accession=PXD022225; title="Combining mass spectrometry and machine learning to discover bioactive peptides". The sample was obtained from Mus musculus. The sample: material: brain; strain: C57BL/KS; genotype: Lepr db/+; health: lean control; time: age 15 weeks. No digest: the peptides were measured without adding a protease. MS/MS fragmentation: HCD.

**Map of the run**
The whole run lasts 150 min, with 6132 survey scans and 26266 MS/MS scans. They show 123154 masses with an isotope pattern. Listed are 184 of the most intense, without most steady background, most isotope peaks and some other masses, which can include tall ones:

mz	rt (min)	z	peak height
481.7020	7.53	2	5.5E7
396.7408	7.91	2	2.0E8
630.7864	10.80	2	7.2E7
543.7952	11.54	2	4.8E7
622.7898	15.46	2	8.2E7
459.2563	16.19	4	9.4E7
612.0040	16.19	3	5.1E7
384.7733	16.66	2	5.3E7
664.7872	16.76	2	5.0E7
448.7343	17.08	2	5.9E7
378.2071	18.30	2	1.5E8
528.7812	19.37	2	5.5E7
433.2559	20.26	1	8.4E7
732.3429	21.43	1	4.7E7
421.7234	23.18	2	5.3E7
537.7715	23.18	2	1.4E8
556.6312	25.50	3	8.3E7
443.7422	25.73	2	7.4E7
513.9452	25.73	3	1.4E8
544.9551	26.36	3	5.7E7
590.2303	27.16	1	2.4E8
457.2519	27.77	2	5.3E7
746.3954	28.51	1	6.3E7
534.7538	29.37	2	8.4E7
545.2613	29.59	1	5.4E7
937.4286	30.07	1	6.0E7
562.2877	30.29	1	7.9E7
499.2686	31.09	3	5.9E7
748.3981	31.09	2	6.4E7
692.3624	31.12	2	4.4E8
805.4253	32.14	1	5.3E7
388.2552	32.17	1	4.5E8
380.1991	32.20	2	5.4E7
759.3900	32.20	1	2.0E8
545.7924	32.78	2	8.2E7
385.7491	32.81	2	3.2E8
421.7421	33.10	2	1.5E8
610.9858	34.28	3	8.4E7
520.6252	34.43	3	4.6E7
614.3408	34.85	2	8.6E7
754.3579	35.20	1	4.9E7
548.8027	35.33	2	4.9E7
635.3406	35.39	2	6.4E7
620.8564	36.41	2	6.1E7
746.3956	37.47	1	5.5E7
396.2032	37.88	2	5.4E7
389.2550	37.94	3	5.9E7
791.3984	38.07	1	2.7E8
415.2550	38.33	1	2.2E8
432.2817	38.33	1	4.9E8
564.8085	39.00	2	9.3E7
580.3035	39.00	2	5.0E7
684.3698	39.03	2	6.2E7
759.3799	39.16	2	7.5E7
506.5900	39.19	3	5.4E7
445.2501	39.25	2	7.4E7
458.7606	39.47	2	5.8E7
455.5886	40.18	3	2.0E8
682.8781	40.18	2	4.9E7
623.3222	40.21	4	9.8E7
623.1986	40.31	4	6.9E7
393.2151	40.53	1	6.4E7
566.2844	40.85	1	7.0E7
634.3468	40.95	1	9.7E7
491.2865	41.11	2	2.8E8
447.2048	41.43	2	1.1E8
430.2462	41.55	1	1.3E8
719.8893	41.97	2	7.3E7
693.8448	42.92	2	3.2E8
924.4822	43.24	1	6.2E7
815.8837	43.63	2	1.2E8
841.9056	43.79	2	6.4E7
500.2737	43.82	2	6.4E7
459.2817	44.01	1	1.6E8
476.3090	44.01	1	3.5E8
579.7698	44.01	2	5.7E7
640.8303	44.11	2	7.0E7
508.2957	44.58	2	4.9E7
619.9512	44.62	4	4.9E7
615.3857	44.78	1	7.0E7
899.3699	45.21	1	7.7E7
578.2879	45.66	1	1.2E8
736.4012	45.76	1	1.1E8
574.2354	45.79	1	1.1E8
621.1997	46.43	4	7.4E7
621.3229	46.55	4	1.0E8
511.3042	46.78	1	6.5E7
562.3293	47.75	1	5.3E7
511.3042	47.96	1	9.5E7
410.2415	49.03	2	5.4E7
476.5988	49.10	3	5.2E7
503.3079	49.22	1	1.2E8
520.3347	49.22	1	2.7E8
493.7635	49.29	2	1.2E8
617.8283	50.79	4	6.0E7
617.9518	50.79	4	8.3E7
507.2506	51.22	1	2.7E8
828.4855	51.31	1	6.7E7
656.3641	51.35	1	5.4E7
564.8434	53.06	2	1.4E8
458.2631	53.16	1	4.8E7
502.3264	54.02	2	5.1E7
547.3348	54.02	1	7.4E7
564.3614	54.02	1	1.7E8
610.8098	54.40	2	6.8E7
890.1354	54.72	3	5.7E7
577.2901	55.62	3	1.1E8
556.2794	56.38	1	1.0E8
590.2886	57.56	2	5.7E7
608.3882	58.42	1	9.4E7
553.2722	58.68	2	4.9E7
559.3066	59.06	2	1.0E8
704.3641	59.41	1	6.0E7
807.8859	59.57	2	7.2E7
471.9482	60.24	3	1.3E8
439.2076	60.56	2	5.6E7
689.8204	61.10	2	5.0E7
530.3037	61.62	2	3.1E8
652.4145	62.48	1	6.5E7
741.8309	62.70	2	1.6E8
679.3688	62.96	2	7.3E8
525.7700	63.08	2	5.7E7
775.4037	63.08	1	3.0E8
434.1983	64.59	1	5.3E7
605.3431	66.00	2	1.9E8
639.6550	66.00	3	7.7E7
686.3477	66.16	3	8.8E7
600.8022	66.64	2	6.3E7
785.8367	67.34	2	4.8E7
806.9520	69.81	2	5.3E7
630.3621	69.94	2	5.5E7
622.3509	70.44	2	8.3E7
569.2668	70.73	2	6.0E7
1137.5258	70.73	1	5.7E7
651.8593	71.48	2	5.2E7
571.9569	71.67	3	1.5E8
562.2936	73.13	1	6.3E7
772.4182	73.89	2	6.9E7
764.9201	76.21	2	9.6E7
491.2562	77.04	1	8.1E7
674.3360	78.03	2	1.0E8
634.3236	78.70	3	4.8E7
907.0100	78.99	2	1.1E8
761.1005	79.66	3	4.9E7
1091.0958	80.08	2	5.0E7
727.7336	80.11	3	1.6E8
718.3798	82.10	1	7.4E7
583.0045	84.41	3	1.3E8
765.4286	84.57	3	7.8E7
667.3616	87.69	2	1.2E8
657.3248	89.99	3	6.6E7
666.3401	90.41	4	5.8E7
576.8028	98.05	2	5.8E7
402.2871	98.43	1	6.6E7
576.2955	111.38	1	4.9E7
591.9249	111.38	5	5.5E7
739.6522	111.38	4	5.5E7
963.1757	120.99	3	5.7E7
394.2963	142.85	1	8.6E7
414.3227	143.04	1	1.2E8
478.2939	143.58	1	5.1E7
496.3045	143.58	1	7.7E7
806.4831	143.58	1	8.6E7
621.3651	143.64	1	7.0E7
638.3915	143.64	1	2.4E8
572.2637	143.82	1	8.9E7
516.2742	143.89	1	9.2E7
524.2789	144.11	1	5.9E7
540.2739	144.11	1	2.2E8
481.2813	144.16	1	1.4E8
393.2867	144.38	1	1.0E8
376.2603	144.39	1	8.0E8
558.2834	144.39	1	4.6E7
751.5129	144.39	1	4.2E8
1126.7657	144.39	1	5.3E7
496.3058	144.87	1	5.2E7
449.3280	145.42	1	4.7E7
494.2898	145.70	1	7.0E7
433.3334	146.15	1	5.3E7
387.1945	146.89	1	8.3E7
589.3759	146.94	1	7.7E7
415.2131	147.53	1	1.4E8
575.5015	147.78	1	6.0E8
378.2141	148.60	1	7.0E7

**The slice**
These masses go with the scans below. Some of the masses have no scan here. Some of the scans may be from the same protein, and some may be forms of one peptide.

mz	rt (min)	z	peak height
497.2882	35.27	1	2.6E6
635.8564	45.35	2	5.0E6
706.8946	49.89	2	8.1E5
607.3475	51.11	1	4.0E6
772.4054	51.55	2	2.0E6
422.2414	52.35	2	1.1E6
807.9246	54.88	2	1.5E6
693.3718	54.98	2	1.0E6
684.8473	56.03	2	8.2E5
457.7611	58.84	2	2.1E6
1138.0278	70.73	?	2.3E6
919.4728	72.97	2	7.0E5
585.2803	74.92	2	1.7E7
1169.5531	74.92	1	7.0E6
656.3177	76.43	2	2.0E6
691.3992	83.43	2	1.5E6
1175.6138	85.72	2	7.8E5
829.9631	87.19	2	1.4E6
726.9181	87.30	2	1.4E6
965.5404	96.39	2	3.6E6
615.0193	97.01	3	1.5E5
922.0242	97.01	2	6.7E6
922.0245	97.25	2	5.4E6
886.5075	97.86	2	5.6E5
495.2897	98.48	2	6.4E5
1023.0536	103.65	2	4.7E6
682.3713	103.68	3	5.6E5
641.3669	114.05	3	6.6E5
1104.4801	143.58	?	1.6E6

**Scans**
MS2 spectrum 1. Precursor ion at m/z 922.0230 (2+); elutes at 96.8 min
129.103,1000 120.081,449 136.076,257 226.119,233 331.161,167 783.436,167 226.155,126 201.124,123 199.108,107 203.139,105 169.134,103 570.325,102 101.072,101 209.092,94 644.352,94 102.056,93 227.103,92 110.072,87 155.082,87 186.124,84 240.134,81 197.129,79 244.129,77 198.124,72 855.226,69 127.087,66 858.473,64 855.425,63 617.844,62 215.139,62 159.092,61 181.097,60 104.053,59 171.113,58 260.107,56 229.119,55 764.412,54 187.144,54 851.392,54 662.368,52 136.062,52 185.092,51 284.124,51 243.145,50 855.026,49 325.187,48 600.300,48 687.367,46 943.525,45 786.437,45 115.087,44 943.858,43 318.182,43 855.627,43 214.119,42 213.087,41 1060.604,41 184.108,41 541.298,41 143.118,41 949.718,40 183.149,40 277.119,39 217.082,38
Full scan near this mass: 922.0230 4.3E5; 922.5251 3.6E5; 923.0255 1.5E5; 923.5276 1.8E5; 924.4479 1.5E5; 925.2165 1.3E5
Annotated peaks:
* 203.14 = y2
* 1060.60 = y11
* 214.12 = b2
* 783.44 = b7
* 662.37 = b13++
* 764.41 = b15++
* 325.19 = b3-NH3
* 617.84 = b12-H2O++
* 186.12 = a2
* 101.07 = Q immonium
* 120.08 = F immonium
What it could be:
#1 NVKQVDVPTLTGAFGILA [0.90]
Protein: ATP synthase F(1) complex subunit delta, mitochondrial (Atp5f1d, Q9D3D9)

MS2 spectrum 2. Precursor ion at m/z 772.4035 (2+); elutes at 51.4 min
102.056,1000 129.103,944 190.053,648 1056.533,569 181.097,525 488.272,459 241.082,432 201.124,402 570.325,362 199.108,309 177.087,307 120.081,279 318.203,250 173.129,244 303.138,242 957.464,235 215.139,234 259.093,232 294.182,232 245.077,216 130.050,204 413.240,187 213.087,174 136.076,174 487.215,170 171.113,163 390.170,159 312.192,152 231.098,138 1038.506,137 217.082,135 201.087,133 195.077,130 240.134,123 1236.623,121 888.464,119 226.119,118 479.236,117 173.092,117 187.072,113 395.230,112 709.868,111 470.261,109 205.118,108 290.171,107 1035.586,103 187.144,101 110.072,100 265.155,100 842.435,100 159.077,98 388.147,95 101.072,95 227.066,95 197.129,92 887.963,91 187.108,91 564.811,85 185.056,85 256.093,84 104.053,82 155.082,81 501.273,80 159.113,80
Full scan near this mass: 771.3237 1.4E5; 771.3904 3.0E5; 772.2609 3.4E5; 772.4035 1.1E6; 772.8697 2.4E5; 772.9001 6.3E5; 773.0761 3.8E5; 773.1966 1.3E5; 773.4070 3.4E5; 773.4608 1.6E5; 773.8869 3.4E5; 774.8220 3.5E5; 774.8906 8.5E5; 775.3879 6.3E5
Annotated peaks:
* 177.09 = y2
* 290.17 = y3
* 488.27 = y5
* 388.15 = b4
* 487.22 = b5
* 842.44 = b8
* 957.46 = b9
* 479.24 = b9++
* 1056.53 = b10
* 159.08 = y2-H2O
* 470.26 = y5-H2O
* 570.33 = y11-NH3++
* 185.06 = b2-H2O
* 256.09 = b3-H2O
* 1236.62 = b12-H2O
* 294.18 = PTL-H2O internal
* 312.19 = PTL internal
* 413.24 = PTLT internal
* 101.07 = Q immonium
What it could be:
#1 DSANVKQVDVPTLTG [0.99]
Protein: ATP synthase F(1) complex subunit delta, mitochondrial (Atp5f1d, Q9D3D9)

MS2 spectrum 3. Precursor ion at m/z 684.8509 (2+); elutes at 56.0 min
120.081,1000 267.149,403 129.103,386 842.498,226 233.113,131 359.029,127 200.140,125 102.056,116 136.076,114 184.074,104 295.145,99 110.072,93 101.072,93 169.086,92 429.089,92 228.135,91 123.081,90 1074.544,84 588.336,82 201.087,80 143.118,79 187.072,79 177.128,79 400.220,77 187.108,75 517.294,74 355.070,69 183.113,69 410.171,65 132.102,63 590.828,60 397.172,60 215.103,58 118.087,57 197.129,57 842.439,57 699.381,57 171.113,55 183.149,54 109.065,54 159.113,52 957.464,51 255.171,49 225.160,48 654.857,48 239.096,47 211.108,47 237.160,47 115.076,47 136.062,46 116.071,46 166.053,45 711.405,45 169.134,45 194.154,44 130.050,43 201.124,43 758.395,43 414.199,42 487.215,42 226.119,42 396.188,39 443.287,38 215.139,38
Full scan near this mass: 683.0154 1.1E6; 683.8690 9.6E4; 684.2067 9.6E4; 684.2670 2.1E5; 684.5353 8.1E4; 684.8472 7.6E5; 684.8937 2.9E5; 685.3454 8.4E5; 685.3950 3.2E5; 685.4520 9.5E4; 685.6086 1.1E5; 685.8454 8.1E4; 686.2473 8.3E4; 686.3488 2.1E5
Annotated peaks:
* 118.09 = y1
* 233.11 = y2
* 588.34 = y5
* 1074.54 = y10
* 295.15 = b2
* 410.17 = b3
* 215.10 = y2-H2O
* 267.15 = a2
* 101.07 = Q immonium
* 120.08 = F immonium
What it could be:
#1 FFDSANVKQVDV [0.90]
Protein: ATP synthase F(1) complex subunit delta, mitochondrial (Atp5f1d, Q9D3D9)

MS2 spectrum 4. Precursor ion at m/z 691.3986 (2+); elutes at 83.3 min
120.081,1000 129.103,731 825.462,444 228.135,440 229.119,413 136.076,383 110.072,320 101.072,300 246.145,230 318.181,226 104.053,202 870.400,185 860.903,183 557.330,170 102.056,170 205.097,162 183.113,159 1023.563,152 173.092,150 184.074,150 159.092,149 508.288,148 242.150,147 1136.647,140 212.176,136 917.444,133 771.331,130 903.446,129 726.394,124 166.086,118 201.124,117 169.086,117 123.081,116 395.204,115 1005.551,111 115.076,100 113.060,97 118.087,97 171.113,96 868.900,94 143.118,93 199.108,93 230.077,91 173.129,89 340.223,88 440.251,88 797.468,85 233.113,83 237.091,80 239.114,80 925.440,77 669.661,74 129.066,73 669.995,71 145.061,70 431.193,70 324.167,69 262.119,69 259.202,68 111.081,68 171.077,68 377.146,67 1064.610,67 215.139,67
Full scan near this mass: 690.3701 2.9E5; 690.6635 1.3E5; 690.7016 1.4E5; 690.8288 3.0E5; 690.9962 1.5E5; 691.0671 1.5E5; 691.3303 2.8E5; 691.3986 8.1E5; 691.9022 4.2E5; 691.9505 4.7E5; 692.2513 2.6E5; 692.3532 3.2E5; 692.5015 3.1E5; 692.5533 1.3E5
Annotated peaks:
* 118.09 = y1
* 246.15 = y2
* 557.33 = y5
* 1064.61 = y10
* 205.10 = b2
* 318.18 = b3
* 726.39 = b7
* 825.46 = b8
* 1023.56 = b10
* 1136.65 = b11
* 228.14 = y2-H2O
* 229.12 = y2-NH3
* 1005.55 = b10-H2O
* 797.47 = a8
* 324.17 = SHV internal
* 395.20 = ASHV internal
* 440.25 = PTLQ internal
* 101.07 = Q immonium
* 110.07 = H immonium
* 120.08 = F immonium
What it could be:
#1 FGILASHVPTLQV [0.99]
Protein: ATP synthase F(1) complex subunit delta, mitochondrial (Atp5f1d, Q9D3D9)

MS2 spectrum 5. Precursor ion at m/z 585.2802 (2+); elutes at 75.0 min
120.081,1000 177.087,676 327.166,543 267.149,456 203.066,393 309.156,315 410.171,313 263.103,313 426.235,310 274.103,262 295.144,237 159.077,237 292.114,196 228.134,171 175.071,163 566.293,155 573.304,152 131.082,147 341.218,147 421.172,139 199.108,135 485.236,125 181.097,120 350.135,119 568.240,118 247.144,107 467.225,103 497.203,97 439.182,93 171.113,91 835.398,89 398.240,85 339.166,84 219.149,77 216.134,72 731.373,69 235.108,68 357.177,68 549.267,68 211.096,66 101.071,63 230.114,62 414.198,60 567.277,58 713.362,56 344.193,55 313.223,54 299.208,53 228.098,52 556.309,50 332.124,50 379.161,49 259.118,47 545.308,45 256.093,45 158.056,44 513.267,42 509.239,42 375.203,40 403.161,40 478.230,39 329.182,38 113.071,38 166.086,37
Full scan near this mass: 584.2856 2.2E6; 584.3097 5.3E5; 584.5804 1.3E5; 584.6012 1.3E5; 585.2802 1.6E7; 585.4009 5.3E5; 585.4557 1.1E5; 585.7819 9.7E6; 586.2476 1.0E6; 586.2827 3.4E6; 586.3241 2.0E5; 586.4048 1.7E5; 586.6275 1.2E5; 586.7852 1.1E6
Annotated peaks:
* 177.09 = y2
* 292.11 = y3
* 439.18 = y4
* 159.08 = b2
* 357.18 = b4
* 485.24 = b5
* 731.37 = b7
* 274.10 = y3-H2O
* 421.17 = y4-H2O
* 568.24 = y5-H2O
* 339.17 = b4-H2O
* 467.23 = b5-H2O
* 566.29 = b6-H2O
* 567.28 = b6-NH3
* 713.36 = b7-H2O
* 131.08 = a2
* 228.13 = a3
* 329.18 = a4
* 171.11 = PT-CO internal
* 175.07 = DS-CO internal
* 181.10 = PT-H2O internal
* 199.11 = PT internal
* 203.07 = DS internal
* 219.15 = VF-CO internal
* 230.11 = TQ internal
* 235.11 = FD-CO internal
* 247.14 = VF internal
* 263.10 = FD internal
* 267.15 = FF-CO internal
* 295.14 = FF internal
* 309.16 = PTQ-H2O internal
* 327.17 = PTQ internal
* 332.12 = FDS-H2O internal
* 350.14 = FDS internal
* 375.20 = QVF internal
* 410.17 = FFD internal
* 414.20 = SPTQ internal
* 426.24 = PTQV internal
* 497.20 = FFDS internal
* 509.24 = VFFD internal
* 573.30 = PTQVF internal
* 101.07 = Q immonium
* 120.08 = F immonium
What it could be:
#1 ASPTQVFFDSA [0.99]
Protein: ATP synthase F(1) complex subunit delta, mitochondrial (Atp5f1d, Q9D3D9)

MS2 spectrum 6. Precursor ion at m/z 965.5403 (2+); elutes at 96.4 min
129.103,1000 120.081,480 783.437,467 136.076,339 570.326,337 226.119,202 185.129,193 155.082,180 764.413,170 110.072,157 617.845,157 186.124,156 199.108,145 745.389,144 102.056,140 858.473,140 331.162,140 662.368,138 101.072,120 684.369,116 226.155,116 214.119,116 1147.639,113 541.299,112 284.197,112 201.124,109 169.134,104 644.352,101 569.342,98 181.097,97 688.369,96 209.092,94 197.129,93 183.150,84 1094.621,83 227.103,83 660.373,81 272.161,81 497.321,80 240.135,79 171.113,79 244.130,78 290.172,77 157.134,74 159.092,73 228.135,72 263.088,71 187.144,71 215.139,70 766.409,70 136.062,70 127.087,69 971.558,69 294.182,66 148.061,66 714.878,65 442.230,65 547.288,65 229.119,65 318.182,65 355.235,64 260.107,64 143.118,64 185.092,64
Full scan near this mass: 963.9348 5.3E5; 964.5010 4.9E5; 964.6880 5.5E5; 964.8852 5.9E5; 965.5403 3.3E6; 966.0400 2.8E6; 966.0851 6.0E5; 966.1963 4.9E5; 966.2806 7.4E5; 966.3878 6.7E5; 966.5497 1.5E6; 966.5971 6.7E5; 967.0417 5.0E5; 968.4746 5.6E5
Relative to scan 1, the neutral mass is about 87.03 Da heavier. Shared peaks include scan 1's b2, b7, b13++ and b15++. Shifted by that mass: scan 1's y2 to 290.17 (y3 here), y11 to 1147.64 (y12 here).
Annotated peaks:
* 290.17 = y3
* 1147.64 = y12
* 214.12 = b2
* 569.34 = b5
* 684.37 = b6
* 783.44 = b7
* 1094.62 = b10
* 662.37 = b13++
* 764.41 = b15++
* 272.16 = y3-H2O
* 660.37 = y7-H2O
* 766.41 = b7-NH3
* 617.85 = b12-H2O++
* 186.12 = a2
* 284.20 = GIL internal
* 318.18 = FGI internal
* 355.24 = GILA internal
* 442.23 = QVDV internal
* 541.30 = PTLTGA internal
* 101.07 = Q immonium
* 120.08 = F immonium
What it could be:
#1 NVKQVDVPTLTGAFGILAS [0.90]
Protein: ATP synthase F(1) complex subunit delta, mitochondrial (Atp5f1d, Q9D3D9)

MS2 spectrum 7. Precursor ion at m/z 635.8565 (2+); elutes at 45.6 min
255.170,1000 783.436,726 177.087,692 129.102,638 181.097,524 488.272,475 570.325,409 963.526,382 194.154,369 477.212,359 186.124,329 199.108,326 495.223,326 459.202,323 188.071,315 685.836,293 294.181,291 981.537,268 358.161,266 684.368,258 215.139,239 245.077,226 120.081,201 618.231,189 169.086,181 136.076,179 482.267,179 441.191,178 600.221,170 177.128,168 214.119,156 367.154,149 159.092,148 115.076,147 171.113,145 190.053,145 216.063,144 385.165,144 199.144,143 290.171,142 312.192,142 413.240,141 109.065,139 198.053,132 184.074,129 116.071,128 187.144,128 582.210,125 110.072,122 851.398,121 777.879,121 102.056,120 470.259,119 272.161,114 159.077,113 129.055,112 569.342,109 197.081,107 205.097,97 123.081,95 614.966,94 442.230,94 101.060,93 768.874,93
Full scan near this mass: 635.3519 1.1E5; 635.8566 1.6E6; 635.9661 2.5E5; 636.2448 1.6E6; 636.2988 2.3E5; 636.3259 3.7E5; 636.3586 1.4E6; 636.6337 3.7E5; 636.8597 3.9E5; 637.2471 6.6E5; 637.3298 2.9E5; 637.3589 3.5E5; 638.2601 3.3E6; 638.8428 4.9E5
Relative to scan 2, the neutral mass is about 273.09 Da lighter. Recurring here: that scan's y2, y3 and y5. Shifted by that mass: that scan's b5 to 214.12 (b2 here), b8 to 569.34 (b5 here), b9 to 684.37 (b6 here), b10 to 783.44 (b7 here).
Annotated peaks:
* 177.09 = y2
* 290.17 = y3
* 488.27 = y5
* 214.12 = b2
* 569.34 = b5
* 684.37 = b6
* 783.44 = b7
* 981.54 = b9
* 159.08 = y2-H2O
* 272.16 = y3-H2O
* 470.26 = y5-H2O
* 570.33 = y11-NH3++
* 963.53 = b9-H2O
* 482.27 = b9-H2O++
* 186.12 = a2
* 294.18 = PTL-H2O internal
* 312.19 = PTL internal
* 413.24 = PTLT internal
* 442.23 = QVDV internal
What it could be:
#1 NVKQVDVPTLTG [0.99]
Protein: ATP synthase F(1) complex subunit delta, mitochondrial (Atp5f1d, Q9D3D9)

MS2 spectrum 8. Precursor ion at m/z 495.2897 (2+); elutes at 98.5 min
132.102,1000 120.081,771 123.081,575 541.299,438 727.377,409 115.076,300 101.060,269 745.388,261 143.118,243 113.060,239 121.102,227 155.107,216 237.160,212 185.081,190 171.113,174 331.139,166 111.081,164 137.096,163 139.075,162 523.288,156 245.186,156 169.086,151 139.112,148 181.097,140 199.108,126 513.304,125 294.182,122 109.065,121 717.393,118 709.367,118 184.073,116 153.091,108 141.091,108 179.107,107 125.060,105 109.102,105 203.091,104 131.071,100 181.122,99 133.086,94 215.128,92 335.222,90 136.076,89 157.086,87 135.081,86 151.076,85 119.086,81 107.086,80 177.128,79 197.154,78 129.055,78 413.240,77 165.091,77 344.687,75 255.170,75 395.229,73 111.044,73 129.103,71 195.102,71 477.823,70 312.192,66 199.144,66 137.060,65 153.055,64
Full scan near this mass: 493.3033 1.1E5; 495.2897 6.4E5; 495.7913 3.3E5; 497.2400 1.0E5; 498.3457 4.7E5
Annotated peaks:
* 132.10 = y1
* 245.19 = y2
* 199.11 = b2
* 312.19 = b3
* 413.24 = b4
* 541.30 = b6
* 745.39 = b8
* 181.10 = b2-H2O
* 294.18 = b3-H2O
* 395.23 = b4-H2O
* 523.29 = b6-H2O
* 727.38 = b8-H2O
* 171.11 = a2
* 513.30 = a6
* 717.39 = a8
* 120.08 = F immonium
What it could be:
#1 PTLTGAFGIL [0.99]
Protein: ATP synthase F(1) complex subunit delta, mitochondrial (Atp5f1d, Q9D3D9)

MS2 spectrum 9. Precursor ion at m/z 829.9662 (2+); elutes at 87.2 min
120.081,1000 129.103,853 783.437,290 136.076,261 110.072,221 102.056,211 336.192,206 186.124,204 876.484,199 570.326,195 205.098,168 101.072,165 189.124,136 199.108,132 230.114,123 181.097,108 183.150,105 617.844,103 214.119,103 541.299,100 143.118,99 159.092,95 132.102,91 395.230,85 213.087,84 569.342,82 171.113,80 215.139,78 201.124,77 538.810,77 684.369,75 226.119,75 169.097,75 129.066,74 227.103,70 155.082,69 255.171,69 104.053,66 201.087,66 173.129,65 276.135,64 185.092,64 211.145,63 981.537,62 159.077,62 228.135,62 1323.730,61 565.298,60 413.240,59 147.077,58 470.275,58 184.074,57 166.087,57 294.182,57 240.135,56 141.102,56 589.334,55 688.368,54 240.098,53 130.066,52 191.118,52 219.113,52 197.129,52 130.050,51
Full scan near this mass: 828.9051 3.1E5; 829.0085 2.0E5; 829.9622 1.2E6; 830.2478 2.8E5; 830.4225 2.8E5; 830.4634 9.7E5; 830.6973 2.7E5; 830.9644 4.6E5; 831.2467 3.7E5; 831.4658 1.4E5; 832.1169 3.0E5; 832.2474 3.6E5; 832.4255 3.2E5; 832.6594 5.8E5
Compared with scan 1, this peptide measures about 184.11 Da lighter. Shared peaks include scan 1's b2 and b7. Shifted by that mass: that scan's y11 to 876.48 (y9 here).
Annotated peaks:
* 132.10 = y1
* 189.12 = y2
* 336.19 = y3
* 565.30 = y6
* 876.48 = y9
* 214.12 = b2
* 470.28 = b4
* 569.34 = b5
* 684.37 = b6
* 783.44 = b7
* 981.54 = b9
* 1323.73 = b13
* 171.11 = y2-H2O
* 538.81 = b10-H2O++
* 589.33 = b11-H2O++
* 617.84 = b12-H2O++
* 186.12 = a2
* 230.11 = TGA internal
* 276.14 = GAF internal
* 413.24 = PTLT internal
* 541.30 = PTLTGA internal
* 101.07 = Q immonium
* 120.08 = F immonium
What it could be:
#1 NVKQVDVPTLTGAFGI [0.99]
Protein: ATP synthase F(1) complex subunit delta, mitochondrial (Atp5f1d, Q9D3D9)

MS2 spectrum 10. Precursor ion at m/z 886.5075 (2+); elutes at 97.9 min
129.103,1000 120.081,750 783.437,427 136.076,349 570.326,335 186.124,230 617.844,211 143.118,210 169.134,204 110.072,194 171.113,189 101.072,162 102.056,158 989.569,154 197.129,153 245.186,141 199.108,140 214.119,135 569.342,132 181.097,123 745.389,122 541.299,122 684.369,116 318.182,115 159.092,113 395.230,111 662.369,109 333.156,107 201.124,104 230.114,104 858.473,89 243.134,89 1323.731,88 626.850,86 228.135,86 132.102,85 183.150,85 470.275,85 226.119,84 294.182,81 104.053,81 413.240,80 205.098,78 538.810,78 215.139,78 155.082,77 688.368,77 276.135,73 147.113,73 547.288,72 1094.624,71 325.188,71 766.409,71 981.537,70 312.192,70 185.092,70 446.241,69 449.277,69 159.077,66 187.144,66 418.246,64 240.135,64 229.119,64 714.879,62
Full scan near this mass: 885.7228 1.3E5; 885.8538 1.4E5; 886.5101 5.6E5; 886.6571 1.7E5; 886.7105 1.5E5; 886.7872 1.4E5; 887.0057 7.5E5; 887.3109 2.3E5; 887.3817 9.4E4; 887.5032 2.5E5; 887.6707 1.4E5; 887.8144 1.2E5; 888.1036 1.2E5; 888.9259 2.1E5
Against scan 1, the neutral mass is about 71.03 Da lighter. The peaks in common include that scan's b2, b7 and b13++. Moved by the same mass: scan 1's y11 to 989.57 (y10 here).
Annotated peaks:
* 132.10 = y1
* 245.19 = y2
* 449.28 = y4
* 989.57 = y10
* 214.12 = b2
* 470.28 = b4
* 569.34 = b5
* 684.37 = b6
* 783.44 = b7
* 981.54 = b9
* 1094.62 = b10
* 626.85 = b12++
* 1323.73 = b13
* 662.37 = b13++
* 325.19 = b3-NH3
* 766.41 = b7-NH3
* 538.81 = b10-H2O++
* 617.84 = b12-H2O++
* 186.12 = a2
* 230.11 = TGA internal
* 276.14 = GAF internal
* 294.18 = PTL-H2O internal
* 312.19 = PTL internal
* 318.18 = FGI internal
* 333.16 = GAFG internal
* 413.24 = PTLT internal
* 541.30 = PTLTGA internal
* 101.07 = Q immonium
* 120.08 = F immonium
What it could be:
#1 NVKQVDVPTLTGAFGIL [0.99]
Protein: ATP synthase F(1) complex subunit delta, mitochondrial (Atp5f1d, Q9D3D9)

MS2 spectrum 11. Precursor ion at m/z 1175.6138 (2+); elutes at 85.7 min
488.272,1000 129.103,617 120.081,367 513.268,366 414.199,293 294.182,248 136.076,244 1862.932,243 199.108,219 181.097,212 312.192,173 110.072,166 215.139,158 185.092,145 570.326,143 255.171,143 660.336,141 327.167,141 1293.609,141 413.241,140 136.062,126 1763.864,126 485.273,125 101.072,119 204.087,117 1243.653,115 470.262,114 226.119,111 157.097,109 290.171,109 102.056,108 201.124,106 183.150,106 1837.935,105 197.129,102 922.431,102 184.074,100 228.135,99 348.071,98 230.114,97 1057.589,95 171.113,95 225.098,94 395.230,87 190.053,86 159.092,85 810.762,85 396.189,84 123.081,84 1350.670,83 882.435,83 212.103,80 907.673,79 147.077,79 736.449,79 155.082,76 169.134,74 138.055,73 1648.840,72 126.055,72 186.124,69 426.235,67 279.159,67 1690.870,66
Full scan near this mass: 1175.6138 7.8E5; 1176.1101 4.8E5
Against scan 2, this peptide measures about 806.42 Da heavier. Recurring here: that scan's y3 and y5. Shifted by that mass, divided by the ion's charge: that scan's b5 to 1293.61 (b12 here), b8 to 1648.84 (b15 here), b9 to 1763.86 (b16 here), b9++ to 882.44 (b16++ here), b10 to 1862.93 (b17 here).
Annotated peaks:
* 290.17 = y3
* 488.27 = y5
* 1057.59 = y10
* 1690.87 = y16
* 1837.94 = y17
* 185.09 = b2
* 414.20 = b4
* 513.27 = b5
* 660.34 = b6
* 922.43 = b8
* 1293.61 = b12
* 1648.84 = b15
* 1763.86 = b16
* 882.44 = b16++
* 1862.93 = b17
* 470.26 = y5-H2O
* 570.33 = y11-NH3++
* 396.19 = b4-H2O
* 157.10 = a2
* 485.27 = a5
* 169.13 = VP-CO internal
* 171.11 = PT-CO internal
* 181.10 = PT-H2O internal
* 197.13 = VP internal
* 199.11 = PT internal
* 212.10 = TQ-H2O internal
* 215.14 = TL internal
* 228.14 = QV internal
* 230.11 = TQ internal
* 294.18 = PTL-H2O internal
* 312.19 = PTL internal
* 327.17 = PTQ internal
* 413.24 = PTLT internal
* 426.24 = PTQV internal
* 101.07 = Q immonium
* 120.08 = F immonium
What it could be:
#1 SPTQVFFDSANVKQVDVPTLTG [0.90]
Protein: ATP synthase F(1) complex subunit delta, mitochondrial (Atp5f1d, Q9D3D9)

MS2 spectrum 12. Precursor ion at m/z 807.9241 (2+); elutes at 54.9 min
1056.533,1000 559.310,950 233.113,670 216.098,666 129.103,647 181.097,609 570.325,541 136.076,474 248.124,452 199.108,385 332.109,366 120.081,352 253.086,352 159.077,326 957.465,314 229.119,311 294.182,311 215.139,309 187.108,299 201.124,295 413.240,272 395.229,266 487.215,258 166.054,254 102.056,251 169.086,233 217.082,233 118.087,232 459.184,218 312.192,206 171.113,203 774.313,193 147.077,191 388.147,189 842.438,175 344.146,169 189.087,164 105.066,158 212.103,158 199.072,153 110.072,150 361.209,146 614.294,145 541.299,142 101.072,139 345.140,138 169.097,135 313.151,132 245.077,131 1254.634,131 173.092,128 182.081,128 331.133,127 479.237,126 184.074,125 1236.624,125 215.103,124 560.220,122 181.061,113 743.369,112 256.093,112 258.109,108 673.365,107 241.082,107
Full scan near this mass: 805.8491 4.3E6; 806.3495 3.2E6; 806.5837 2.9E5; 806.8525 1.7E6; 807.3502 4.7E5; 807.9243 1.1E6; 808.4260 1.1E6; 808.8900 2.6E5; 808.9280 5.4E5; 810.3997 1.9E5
Relative to scan 2, this peptide measures about 71.04 Da heavier. Recurring here: that scan's b4, b5, b8, b9, b9++ and b10. Shifted by that mass: scan 2's y2 to 248.12 (y3 here), y3 to 361.21 (y4 here), y5 to 559.31 (y6 here).
Annotated peaks:
* 147.08 = y2
* 248.12 = y3
* 361.21 = y4
* 559.31 = y6
* 388.15 = b4
* 487.22 = b5
* 743.37 = b7
* 842.44 = b8
* 957.47 = b9
* 479.24 = b9++
* 1056.53 = b10
* 1254.63 = b12
* 541.30 = y6-H2O
* 256.09 = b3-H2O
* 1236.62 = b12-H2O
* 294.18 = PTL-H2O internal
* 312.19 = PTL internal
* 413.24 = PTLT internal
* 101.07 = Q immonium
What it could be:
#1 DSANVKQVDVPTLTGA [0.99]
Protein: ATP synthase F(1) complex subunit delta, mitochondrial (Atp5f1d, Q9D3D9)

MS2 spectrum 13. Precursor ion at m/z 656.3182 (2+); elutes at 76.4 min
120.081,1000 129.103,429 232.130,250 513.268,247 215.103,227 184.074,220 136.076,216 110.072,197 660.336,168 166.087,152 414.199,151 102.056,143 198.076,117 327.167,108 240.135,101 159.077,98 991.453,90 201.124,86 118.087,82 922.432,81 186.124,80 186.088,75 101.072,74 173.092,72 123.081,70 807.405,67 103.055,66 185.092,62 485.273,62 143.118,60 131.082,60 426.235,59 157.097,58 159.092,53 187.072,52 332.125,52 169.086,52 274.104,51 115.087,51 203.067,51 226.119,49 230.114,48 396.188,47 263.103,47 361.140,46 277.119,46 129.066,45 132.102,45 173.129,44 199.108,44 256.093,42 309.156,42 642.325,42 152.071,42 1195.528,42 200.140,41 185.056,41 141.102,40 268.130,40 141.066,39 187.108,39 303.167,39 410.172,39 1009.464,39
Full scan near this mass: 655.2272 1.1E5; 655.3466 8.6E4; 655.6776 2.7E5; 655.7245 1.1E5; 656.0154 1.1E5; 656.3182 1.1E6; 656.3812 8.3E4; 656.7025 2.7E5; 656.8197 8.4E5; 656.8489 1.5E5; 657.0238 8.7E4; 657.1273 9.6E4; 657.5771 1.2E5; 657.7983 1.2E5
Relative to scan 11, the neutral mass is about 1038.59 Da lighter. Recurring here: scan 11's b2, b4, b5, b6 and b8.
Annotated peaks:
* 118.09 = y1
* 232.13 = y2
* 303.17 = y3
* 185.09 = b2
* 414.20 = b4
* 513.27 = b5
* 660.34 = b6
* 807.41 = b7
* 922.43 = b8
* 1009.46 = b9
* 215.10 = y2-NH3
* 268.13 = b3-H2O
* 396.19 = b4-H2O
* 642.33 = b6-H2O
* 991.45 = b9-H2O
* 157.10 = a2
* 485.27 = a5
* 131.08 = SA-CO internal
* 141.07 = SA-H2O internal
* 159.08 = SA internal
* 185.06 = DS-H2O internal
* 186.09 = AN internal
* 199.11 = PT internal
* 203.07 = DS internal
* 230.11 = TQ internal
* 256.09 = DSA-H2O internal
* 263.10 = FD internal
* 274.10 = DSA internal
* 309.16 = PTQ-H2O internal
* 327.17 = PTQ internal
* 410.17 = FFD internal
* 426.24 = PTQV internal
* 101.07 = Q immonium
* 120.08 = F immonium
What it could be:
#1 SPTQVFFDSANV [0.99]
Protein: ATP synthase F(1) complex subunit delta, mitochondrial (Atp5f1d, Q9D3D9)

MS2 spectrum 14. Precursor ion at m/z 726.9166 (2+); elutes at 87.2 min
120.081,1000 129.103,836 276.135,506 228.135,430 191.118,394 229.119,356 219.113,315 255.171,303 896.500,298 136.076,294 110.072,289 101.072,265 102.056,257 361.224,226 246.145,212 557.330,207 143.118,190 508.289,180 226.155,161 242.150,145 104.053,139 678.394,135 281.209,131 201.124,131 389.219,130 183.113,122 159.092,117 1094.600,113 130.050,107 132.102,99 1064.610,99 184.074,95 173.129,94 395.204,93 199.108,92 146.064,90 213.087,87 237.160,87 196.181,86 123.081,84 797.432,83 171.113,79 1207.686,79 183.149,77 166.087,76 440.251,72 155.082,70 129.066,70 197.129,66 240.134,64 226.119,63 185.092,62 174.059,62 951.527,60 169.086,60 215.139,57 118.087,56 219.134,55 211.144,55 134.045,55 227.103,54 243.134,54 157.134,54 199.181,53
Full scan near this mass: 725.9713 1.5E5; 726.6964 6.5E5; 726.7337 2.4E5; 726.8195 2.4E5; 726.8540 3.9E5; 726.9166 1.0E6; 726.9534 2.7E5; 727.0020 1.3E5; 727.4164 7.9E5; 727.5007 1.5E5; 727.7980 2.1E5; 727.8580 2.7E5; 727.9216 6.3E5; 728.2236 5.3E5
Against scan 4, the neutral mass is about 71.04 Da heavier. The peaks in common include that scan's y1, y2, y5 and y10. Shifted by that mass: that scan's b2 to 276.14 (b3 here), b3 to 389.22 (b4 here), b7 to 797.43 (b8 here), b8 to 896.50 (b9 here), b10 to 1094.60 (b11 here).
Annotated peaks:
* 118.09 = y1
* 246.15 = y2
* 557.33 = y5
* 951.53 = y9
* 1064.61 = y10
* 219.11 = b2
* 276.14 = b3
* 389.22 = b4
* 797.43 = b8
* 896.50 = b9
* 1094.60 = b11
* 1207.69 = b12
* 228.14 = y2-H2O
* 229.12 = y2-NH3
* 191.12 = a2
* 361.22 = a4
* 395.20 = ASHV internal
* 440.25 = PTLQ internal
* 101.07 = Q immonium
* 110.07 = H immonium
* 120.08 = F immonium
What it could be:
#1 AFGILASHVPTLQV [0.99]
Protein: ATP synthase F(1) complex subunit delta, mitochondrial (Atp5f1d, Q9D3D9)

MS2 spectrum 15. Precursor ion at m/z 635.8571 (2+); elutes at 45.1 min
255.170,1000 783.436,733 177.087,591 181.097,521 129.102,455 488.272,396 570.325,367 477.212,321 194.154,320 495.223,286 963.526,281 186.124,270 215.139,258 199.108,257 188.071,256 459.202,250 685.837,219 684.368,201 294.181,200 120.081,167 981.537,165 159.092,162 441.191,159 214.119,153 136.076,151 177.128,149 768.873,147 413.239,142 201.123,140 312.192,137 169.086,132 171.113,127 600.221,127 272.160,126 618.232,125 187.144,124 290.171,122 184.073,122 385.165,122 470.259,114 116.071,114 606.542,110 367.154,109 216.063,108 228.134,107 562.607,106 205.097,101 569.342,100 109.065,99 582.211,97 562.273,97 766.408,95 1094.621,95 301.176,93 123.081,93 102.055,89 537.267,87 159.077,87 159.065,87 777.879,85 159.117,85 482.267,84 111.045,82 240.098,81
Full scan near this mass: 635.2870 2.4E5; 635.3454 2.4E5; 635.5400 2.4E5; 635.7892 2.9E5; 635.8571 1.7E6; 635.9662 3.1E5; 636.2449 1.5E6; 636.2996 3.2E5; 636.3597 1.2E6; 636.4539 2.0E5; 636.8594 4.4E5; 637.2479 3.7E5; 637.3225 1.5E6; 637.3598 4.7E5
The same precursor as scan 7. Recurring here: scan 7's b2, b5, b6, b7, b9, y2, y3 and y5.
Annotated peaks:
* 177.09 = y2
* 290.17 = y3
* 488.27 = y5
* 214.12 = b2
* 569.34 = b5
* 684.37 = b6
* 783.44 = b7
* 981.54 = b9
* 1094.62 = b10
* 159.08 = y2-H2O
* 272.16 = y3-H2O
* 470.26 = y5-H2O
* 570.33 = y11-NH3++
* 766.41 = b7-NH3
* 963.53 = b9-H2O
* 482.27 = b9-H2O++
* 186.12 = a2
* 294.18 = PTL-H2O internal
* 312.19 = PTL internal
* 413.24 = PTLT internal
What it could be:
#1 NVKQVDVPTLTG [0.99]
Protein: ATP synthase F(1) complex subunit delta, mitochondrial (Atp5f1d, Q9D3D9)

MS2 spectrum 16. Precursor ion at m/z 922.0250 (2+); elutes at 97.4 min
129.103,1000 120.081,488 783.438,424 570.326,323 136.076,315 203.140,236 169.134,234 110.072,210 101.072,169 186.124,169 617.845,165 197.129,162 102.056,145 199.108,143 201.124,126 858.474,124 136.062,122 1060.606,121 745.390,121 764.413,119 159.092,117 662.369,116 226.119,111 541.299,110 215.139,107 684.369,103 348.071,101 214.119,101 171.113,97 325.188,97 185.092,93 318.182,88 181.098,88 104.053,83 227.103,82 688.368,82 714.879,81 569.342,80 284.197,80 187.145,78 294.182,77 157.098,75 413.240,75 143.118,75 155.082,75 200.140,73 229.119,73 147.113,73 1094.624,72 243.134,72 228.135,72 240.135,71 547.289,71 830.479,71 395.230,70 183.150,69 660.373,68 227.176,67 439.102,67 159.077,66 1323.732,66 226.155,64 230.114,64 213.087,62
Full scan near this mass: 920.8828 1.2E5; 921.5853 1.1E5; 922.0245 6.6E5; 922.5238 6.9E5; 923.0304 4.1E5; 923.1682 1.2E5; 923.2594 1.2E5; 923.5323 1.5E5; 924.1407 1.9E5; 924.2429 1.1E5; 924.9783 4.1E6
Same precursor as scan 1. The peaks in common include scan 1's b2, b7, b13++, b15++, y2 and y11.
Annotated peaks:
* 203.14 = y2
* 1060.61 = y11
* 214.12 = b2
* 569.34 = b5
* 684.37 = b6
* 783.44 = b7
* 1094.62 = b10
* 1323.73 = b13
* 662.37 = b13++
* 764.41 = b15++
* 325.19 = b3-NH3
* 617.85 = b12-H2O++
* 186.12 = a2
* 230.11 = TGA internal
* 284.20 = GIL internal
* 318.18 = FGI internal
* 413.24 = PTLT internal
* 541.30 = PTLTGA internal
* 101.07 = Q immonium
* 120.08 = F immonium
What it could be:
#1 NVKQVDVPTLTGAFGILA [0.90]
Protein: ATP synthase F(1) complex subunit delta, mitochondrial (Atp5f1d, Q9D3D9)

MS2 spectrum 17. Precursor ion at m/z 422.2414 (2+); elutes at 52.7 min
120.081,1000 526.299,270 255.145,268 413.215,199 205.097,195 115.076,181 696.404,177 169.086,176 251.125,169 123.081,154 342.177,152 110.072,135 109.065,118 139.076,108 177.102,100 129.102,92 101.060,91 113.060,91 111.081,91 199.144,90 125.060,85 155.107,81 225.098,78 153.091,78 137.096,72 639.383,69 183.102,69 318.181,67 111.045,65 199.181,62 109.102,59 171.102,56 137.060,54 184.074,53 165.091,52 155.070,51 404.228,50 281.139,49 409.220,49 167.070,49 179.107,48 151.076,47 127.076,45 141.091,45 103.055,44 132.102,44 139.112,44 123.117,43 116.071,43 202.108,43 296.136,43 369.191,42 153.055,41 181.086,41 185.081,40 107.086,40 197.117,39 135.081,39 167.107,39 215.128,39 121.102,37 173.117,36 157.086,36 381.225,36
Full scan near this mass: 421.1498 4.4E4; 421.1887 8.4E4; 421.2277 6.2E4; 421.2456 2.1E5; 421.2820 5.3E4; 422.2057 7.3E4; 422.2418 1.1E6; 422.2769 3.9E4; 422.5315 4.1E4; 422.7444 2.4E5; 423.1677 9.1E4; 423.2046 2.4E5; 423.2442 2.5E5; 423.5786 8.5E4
Relative to scan 4, this peptide measures about 538.31 Da lighter. The peaks in common include scan 4's b2 and b3. Moved by the same mass: scan 4's y10 to 526.30 (y5 here).
Annotated peaks:
* 255.15 = y2
* 342.18 = y3
* 413.22 = y4
* 526.30 = y5
* 639.38 = y6
* 696.40 = y7
* 205.10 = b2
* 318.18 = b3
* 177.10 = a2
* 225.10 = SH internal
* 296.14 = ASH internal
* 409.22 = LASH internal
* 110.07 = H immonium
* 120.08 = F immonium
What it could be:
#1 FGILASHV [0.99]
Protein: ATP synthase F(1) complex subunit delta, mitochondrial (Atp5f1d, Q9D3D9)

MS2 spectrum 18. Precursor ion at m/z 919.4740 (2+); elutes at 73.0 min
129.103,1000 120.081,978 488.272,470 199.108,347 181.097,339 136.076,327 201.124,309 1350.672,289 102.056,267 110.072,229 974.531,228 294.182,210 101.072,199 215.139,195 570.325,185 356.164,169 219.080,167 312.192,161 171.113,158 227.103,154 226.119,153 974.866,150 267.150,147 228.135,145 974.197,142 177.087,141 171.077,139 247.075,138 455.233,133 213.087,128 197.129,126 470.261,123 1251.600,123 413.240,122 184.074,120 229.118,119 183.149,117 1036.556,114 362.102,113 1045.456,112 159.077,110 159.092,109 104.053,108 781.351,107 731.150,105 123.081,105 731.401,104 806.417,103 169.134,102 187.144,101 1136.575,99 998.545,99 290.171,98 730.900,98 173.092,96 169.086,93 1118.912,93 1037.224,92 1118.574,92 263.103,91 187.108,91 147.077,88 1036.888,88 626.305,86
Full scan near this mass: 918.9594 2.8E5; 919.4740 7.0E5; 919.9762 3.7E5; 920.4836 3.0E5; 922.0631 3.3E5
Against scan 2, this peptide measures about 294.14 Da heavier. Recurring here: that scan's y2, y3 and y5. Shifted by that mass, divided by the ion's charge: that scan's b5 to 781.35 (b7 here), b8 to 1136.58 (b10 here), b9 to 1251.60 (b11 here), b9++ to 626.31 (b11++ here), b10 to 1350.67 (b12 here).
Annotated peaks:
* 177.09 = y2
* 290.17 = y3
* 488.27 = y5
* 781.35 = b7
* 1136.58 = b10
* 1251.60 = b11
* 626.31 = b11++
* 1350.67 = b12
* 159.08 = y2-H2O
* 470.26 = y5-H2O
* 570.33 = y11-NH3++
* 1118.57 = b10-H2O
* 267.15 = a2
* 294.18 = PTL-H2O internal
* 312.19 = PTL internal
* 413.24 = PTLT internal
* 101.07 = Q immonium
* 120.08 = F immonium
What it could be:
#1 FFDSANVKQVDVPTLTG [0.90]
Protein: ATP synthase F(1) complex subunit delta, mitochondrial (Atp5f1d, Q9D3D9)

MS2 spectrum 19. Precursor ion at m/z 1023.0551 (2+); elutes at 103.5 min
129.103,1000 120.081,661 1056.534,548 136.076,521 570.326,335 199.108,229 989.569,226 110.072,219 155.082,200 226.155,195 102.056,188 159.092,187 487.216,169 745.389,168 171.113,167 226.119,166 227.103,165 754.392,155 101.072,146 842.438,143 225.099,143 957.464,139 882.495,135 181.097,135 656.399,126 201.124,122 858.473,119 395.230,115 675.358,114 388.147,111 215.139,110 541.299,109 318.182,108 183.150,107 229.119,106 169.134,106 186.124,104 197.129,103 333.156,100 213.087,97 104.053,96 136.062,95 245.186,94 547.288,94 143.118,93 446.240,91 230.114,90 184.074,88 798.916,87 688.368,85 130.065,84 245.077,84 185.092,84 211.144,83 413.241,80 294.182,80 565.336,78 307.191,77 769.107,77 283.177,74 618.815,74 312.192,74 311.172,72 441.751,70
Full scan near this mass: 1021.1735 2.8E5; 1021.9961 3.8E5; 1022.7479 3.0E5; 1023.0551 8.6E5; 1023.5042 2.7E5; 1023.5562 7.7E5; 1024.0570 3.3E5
Relative to scan 10, this peptide measures about 273.10 Da heavier. Recurring here: that scan's y2 and y10. Shifted by that mass, divided by the ion's charge: scan 10's b2 to 487.22 (b5 here), b5 to 842.44 (b8 here), b6 to 957.46 (b9 here), b7 to 1056.53 (b10 here), b13++ to 798.92 (b16++ here).
Annotated peaks:
* 245.19 = y2
* 989.57 = y10
* 388.15 = b4
* 487.22 = b5
* 842.44 = b8
* 957.46 = b9
* 1056.53 = b10
* 798.92 = b16++
* 618.82 = b12-H2O++
* 675.36 = b13-H2O++
* 754.39 = b15-H2O++
* 230.11 = TGA internal
* 294.18 = PTL-H2O internal
* 312.19 = PTL internal
* 318.18 = FGI internal
* 333.16 = GAFG internal
* 413.24 = PTLT internal
* 541.30 = PTLTGA internal
* 101.07 = Q immonium
* 120.08 = F immonium
What it could be:
#1 DSANVKQVDVPTLTGAFGIL [0.90]
Protein: ATP synthase F(1) complex subunit delta, mitochondrial (Atp5f1d, Q9D3D9)

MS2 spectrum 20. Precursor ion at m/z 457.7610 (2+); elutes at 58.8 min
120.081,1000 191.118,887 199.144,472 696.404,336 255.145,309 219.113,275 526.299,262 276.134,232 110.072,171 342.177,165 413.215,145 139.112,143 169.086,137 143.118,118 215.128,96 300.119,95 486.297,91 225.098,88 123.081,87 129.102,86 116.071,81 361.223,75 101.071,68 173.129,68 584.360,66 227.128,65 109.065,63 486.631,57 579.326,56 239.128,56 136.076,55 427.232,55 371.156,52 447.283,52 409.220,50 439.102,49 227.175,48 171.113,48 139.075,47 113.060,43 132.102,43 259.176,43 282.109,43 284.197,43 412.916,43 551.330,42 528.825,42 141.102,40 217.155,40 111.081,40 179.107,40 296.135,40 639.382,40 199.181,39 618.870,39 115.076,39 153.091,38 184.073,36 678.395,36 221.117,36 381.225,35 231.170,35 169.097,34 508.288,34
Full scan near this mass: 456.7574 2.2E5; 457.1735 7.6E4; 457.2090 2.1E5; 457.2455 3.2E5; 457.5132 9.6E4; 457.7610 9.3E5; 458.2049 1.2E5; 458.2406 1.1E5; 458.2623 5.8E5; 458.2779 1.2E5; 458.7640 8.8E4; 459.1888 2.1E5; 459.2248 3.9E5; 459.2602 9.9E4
Against scan 17, this peptide measures about 71.04 Da heavier. The peaks in common include that scan's y2, y3, y4, y5, y6 and y7. Shifted by that mass: scan 17's b2 to 276.13 (b3 here).
Annotated peaks:
* 255.15 = y2
* 342.18 = y3
* 413.22 = y4
* 526.30 = y5
* 639.38 = y6
* 696.40 = y7
* 219.11 = b2
* 276.13 = b3
* 508.29 = y5-H2O
* 678.40 = y7-H2O
* 191.12 = a2
* 143.12 = GI-CO internal
* 171.11 = GI internal
* 199.18 = IL-CO internal
* 225.10 = SH internal
* 227.18 = IL internal
* 284.20 = GIL internal
* 296.14 = ASH internal
* 409.22 = LASH internal
* 110.07 = H immonium
* 120.08 = F immonium
What it could be:
#1 AFGILASHV [0.99]
Protein: ATP synthase F(1) complex subunit delta, mitochondrial (Atp5f1d, Q9D3D9)

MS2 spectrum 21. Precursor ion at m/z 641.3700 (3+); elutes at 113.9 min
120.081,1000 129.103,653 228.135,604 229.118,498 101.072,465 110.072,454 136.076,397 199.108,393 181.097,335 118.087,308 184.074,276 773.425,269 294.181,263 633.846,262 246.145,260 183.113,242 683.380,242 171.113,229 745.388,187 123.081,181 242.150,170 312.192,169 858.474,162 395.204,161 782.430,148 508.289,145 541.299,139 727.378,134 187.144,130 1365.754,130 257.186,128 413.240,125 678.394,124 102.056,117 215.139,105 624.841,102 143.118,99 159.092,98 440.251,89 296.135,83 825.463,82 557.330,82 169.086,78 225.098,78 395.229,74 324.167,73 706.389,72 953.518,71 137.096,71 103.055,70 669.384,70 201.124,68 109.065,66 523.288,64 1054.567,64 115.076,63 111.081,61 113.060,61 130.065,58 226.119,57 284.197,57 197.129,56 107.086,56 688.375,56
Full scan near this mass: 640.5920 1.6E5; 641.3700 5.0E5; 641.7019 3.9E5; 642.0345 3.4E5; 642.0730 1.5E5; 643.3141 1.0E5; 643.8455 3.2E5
Against scan 14, the neutral mass is about 469.27 Da heavier. Recurring here: that scan's y1, y2 and y5. Moved by the same mass: scan 14's b3 to 745.39 (b8 here), b4 to 858.47 (b9 here), b9 to 1365.75 (b14 here).
Annotated peaks:
* 118.09 = y1
* 246.15 = y2
* 557.33 = y5
* 199.11 = b2
* 312.19 = b3
* 413.24 = b4
* 541.30 = b6
* 745.39 = b8
* 858.47 = b9
* 633.85 = b13++
* 1365.75 = b14
* 683.38 = b14++
* 782.43 = b16++
* 228.14 = y2-H2O
* 229.12 = y2-NH3
* 181.10 = b2-H2O
* 294.18 = b3-H2O
* 395.23 = b4-H2O
* 523.29 = b6-H2O
* 727.38 = b8-H2O
* 624.84 = b13-H2O++
* 773.43 = b16-H2O++
* 171.11 = a2
* 284.20 = a3
* 187.14 = TL-CO internal
* 197.13 = VP internal
* 215.14 = TL internal
* 225.10 = SH internal
* 242.15 = LQ internal
* 296.14 = ASH internal
* 324.17 = SHV internal
* 395.20 = ASHV internal
* 440.25 = PTLQ internal
* 101.07 = Q immonium
* 110.07 = H immonium
* 120.08 = F immonium
What it could be:
#1 PTLTGAFGILASHVPTLQV [0.90]
Protein: ATP synthase F(1) complex subunit delta, mitochondrial (Atp5f1d, Q9D3D9)

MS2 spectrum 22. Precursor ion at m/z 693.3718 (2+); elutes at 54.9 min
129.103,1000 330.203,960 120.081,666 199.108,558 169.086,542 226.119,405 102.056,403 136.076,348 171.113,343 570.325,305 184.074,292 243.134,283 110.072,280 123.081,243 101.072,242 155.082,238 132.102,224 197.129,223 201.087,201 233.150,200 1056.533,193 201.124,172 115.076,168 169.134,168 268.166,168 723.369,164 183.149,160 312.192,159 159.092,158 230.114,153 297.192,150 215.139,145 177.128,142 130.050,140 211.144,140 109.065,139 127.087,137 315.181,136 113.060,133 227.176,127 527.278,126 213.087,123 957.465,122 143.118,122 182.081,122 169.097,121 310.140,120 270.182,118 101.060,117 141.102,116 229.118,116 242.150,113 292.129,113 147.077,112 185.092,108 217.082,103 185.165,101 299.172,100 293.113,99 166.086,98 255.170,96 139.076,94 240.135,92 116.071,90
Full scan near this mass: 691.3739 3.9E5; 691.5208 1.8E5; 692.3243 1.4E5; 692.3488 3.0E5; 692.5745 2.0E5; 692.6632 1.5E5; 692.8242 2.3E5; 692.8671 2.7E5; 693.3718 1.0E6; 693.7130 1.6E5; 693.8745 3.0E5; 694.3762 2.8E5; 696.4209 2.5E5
Against scan 2, this peptide measures about 158.06 Da lighter. Shared peaks include that scan's b9 and b10. Shifted by that mass: that scan's y3 to 132.10 (y1 here), y5 to 330.20 (y3 here).
Annotated peaks:
* 132.10 = y1
* 233.15 = y2
* 330.20 = y3
* 957.47 = b9
* 1056.53 = b10
* 215.14 = y2-H2O
* 312.19 = y3-H2O
* 101.07 = Q immonium
What it could be:
#1 DSANVKQVDVPTL [0.60]
Protein: ATP synthase F(1) complex subunit delta, mitochondrial (Atp5f1d, Q9D3D9), if the peptide is right

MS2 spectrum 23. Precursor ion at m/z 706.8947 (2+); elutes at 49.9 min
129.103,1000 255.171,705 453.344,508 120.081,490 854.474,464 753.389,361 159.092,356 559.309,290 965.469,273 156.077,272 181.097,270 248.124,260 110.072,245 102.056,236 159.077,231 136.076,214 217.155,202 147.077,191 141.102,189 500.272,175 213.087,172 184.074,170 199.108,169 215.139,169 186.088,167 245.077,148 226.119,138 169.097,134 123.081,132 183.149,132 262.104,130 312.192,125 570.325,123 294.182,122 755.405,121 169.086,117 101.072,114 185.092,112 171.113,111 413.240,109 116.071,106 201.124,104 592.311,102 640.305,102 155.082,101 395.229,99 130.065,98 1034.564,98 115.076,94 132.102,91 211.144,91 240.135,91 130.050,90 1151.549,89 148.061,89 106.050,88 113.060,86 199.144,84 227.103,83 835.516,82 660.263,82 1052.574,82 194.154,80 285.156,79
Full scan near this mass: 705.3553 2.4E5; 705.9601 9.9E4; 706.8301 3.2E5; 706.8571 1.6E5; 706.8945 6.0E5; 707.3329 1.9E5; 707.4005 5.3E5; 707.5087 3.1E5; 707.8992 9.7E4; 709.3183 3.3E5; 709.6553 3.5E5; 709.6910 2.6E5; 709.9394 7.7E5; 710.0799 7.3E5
Compared with scan 12, the neutral mass is about 202.06 Da lighter. Shared peaks include that scan's y2, y3 and y6. Shifted by that mass: that scan's b4 to 186.09 (b2 here), b5 to 285.16 (b3 here), b9 to 755.41 (b7 here), b10 to 854.47 (b8 here), b12 to 1052.57 (b10 here).
Annotated peaks:
* 147.08 = y2
* 248.12 = y3
* 559.31 = y6
* 186.09 = b2
* 285.16 = b3
* 755.41 = b7
* 854.47 = b8
* 1052.57 = b10
* 1034.56 = b10-H2O
* 101.07 = Q immonium
What it could be:
#1 ANVKQVDVPTLTGA [0.90]
Protein: ATP synthase F(1) complex subunit delta, mitochondrial (Atp5f1d, Q9D3D9)

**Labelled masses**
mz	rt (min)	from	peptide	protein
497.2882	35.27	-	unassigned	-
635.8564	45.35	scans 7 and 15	NVKQVDVPTLTG	Atp5f1d
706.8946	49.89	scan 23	ANVKQVDVPTLTGA	Atp5f1d
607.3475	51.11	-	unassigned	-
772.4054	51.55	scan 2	DSANVKQVDVPTLTG	Atp5f1d
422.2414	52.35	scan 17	FGILASHV	Atp5f1d
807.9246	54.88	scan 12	DSANVKQVDVPTLTGA	Atp5f1d
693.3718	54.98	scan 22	DSANVKQVDVPTL (uncertain)	Atp5f1d, if the peptide is right
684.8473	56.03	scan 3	FFDSANVKQVDV	Atp5f1d
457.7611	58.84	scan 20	AFGILASHV	Atp5f1d
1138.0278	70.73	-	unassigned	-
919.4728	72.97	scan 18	FFDSANVKQVDVPTLTG	Atp5f1d
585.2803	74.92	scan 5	ASPTQVFFDSA	Atp5f1d
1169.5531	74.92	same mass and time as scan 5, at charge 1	ASPTQVFFDSA	Atp5f1d
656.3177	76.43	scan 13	SPTQVFFDSANV	Atp5f1d
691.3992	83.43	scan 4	FGILASHVPTLQV	Atp5f1d
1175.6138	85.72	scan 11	SPTQVFFDSANVKQVDVPTLTG	Atp5f1d
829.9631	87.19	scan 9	NVKQVDVPTLTGAFGI	Atp5f1d
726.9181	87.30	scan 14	AFGILASHVPTLQV	Atp5f1d
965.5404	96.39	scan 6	NVKQVDVPTLTGAFGILAS	Atp5f1d
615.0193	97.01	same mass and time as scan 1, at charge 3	NVKQVDVPTLTGAFGILA	Atp5f1d
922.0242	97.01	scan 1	NVKQVDVPTLTGAFGILA	Atp5f1d
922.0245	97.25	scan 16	NVKQVDVPTLTGAFGILA	Atp5f1d
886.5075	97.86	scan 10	NVKQVDVPTLTGAFGIL	Atp5f1d
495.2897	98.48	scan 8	PTLTGAFGIL	Atp5f1d
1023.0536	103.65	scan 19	DSANVKQVDVPTLTGAFGIL	Atp5f1d
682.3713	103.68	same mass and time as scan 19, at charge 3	DSANVKQVDVPTLTGAFGIL	Atp5f1d
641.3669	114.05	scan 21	PTLTGAFGILASHVPTLQV	Atp5f1d
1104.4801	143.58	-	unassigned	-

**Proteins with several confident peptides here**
- Scans 1, 2, 3, 4, 5, 6, 7, 8, 9, 10, 11, 12, 13, 14, 15, 16, 17, 18, 19, 20, 21 and 23: 20 peptides of ATP synthase F(1) complex subunit delta, mitochondrial (Atp5f1d, Q9D3D9). These scans cover residues 43-79 of its 168 residues. Scan 22 may belong here too.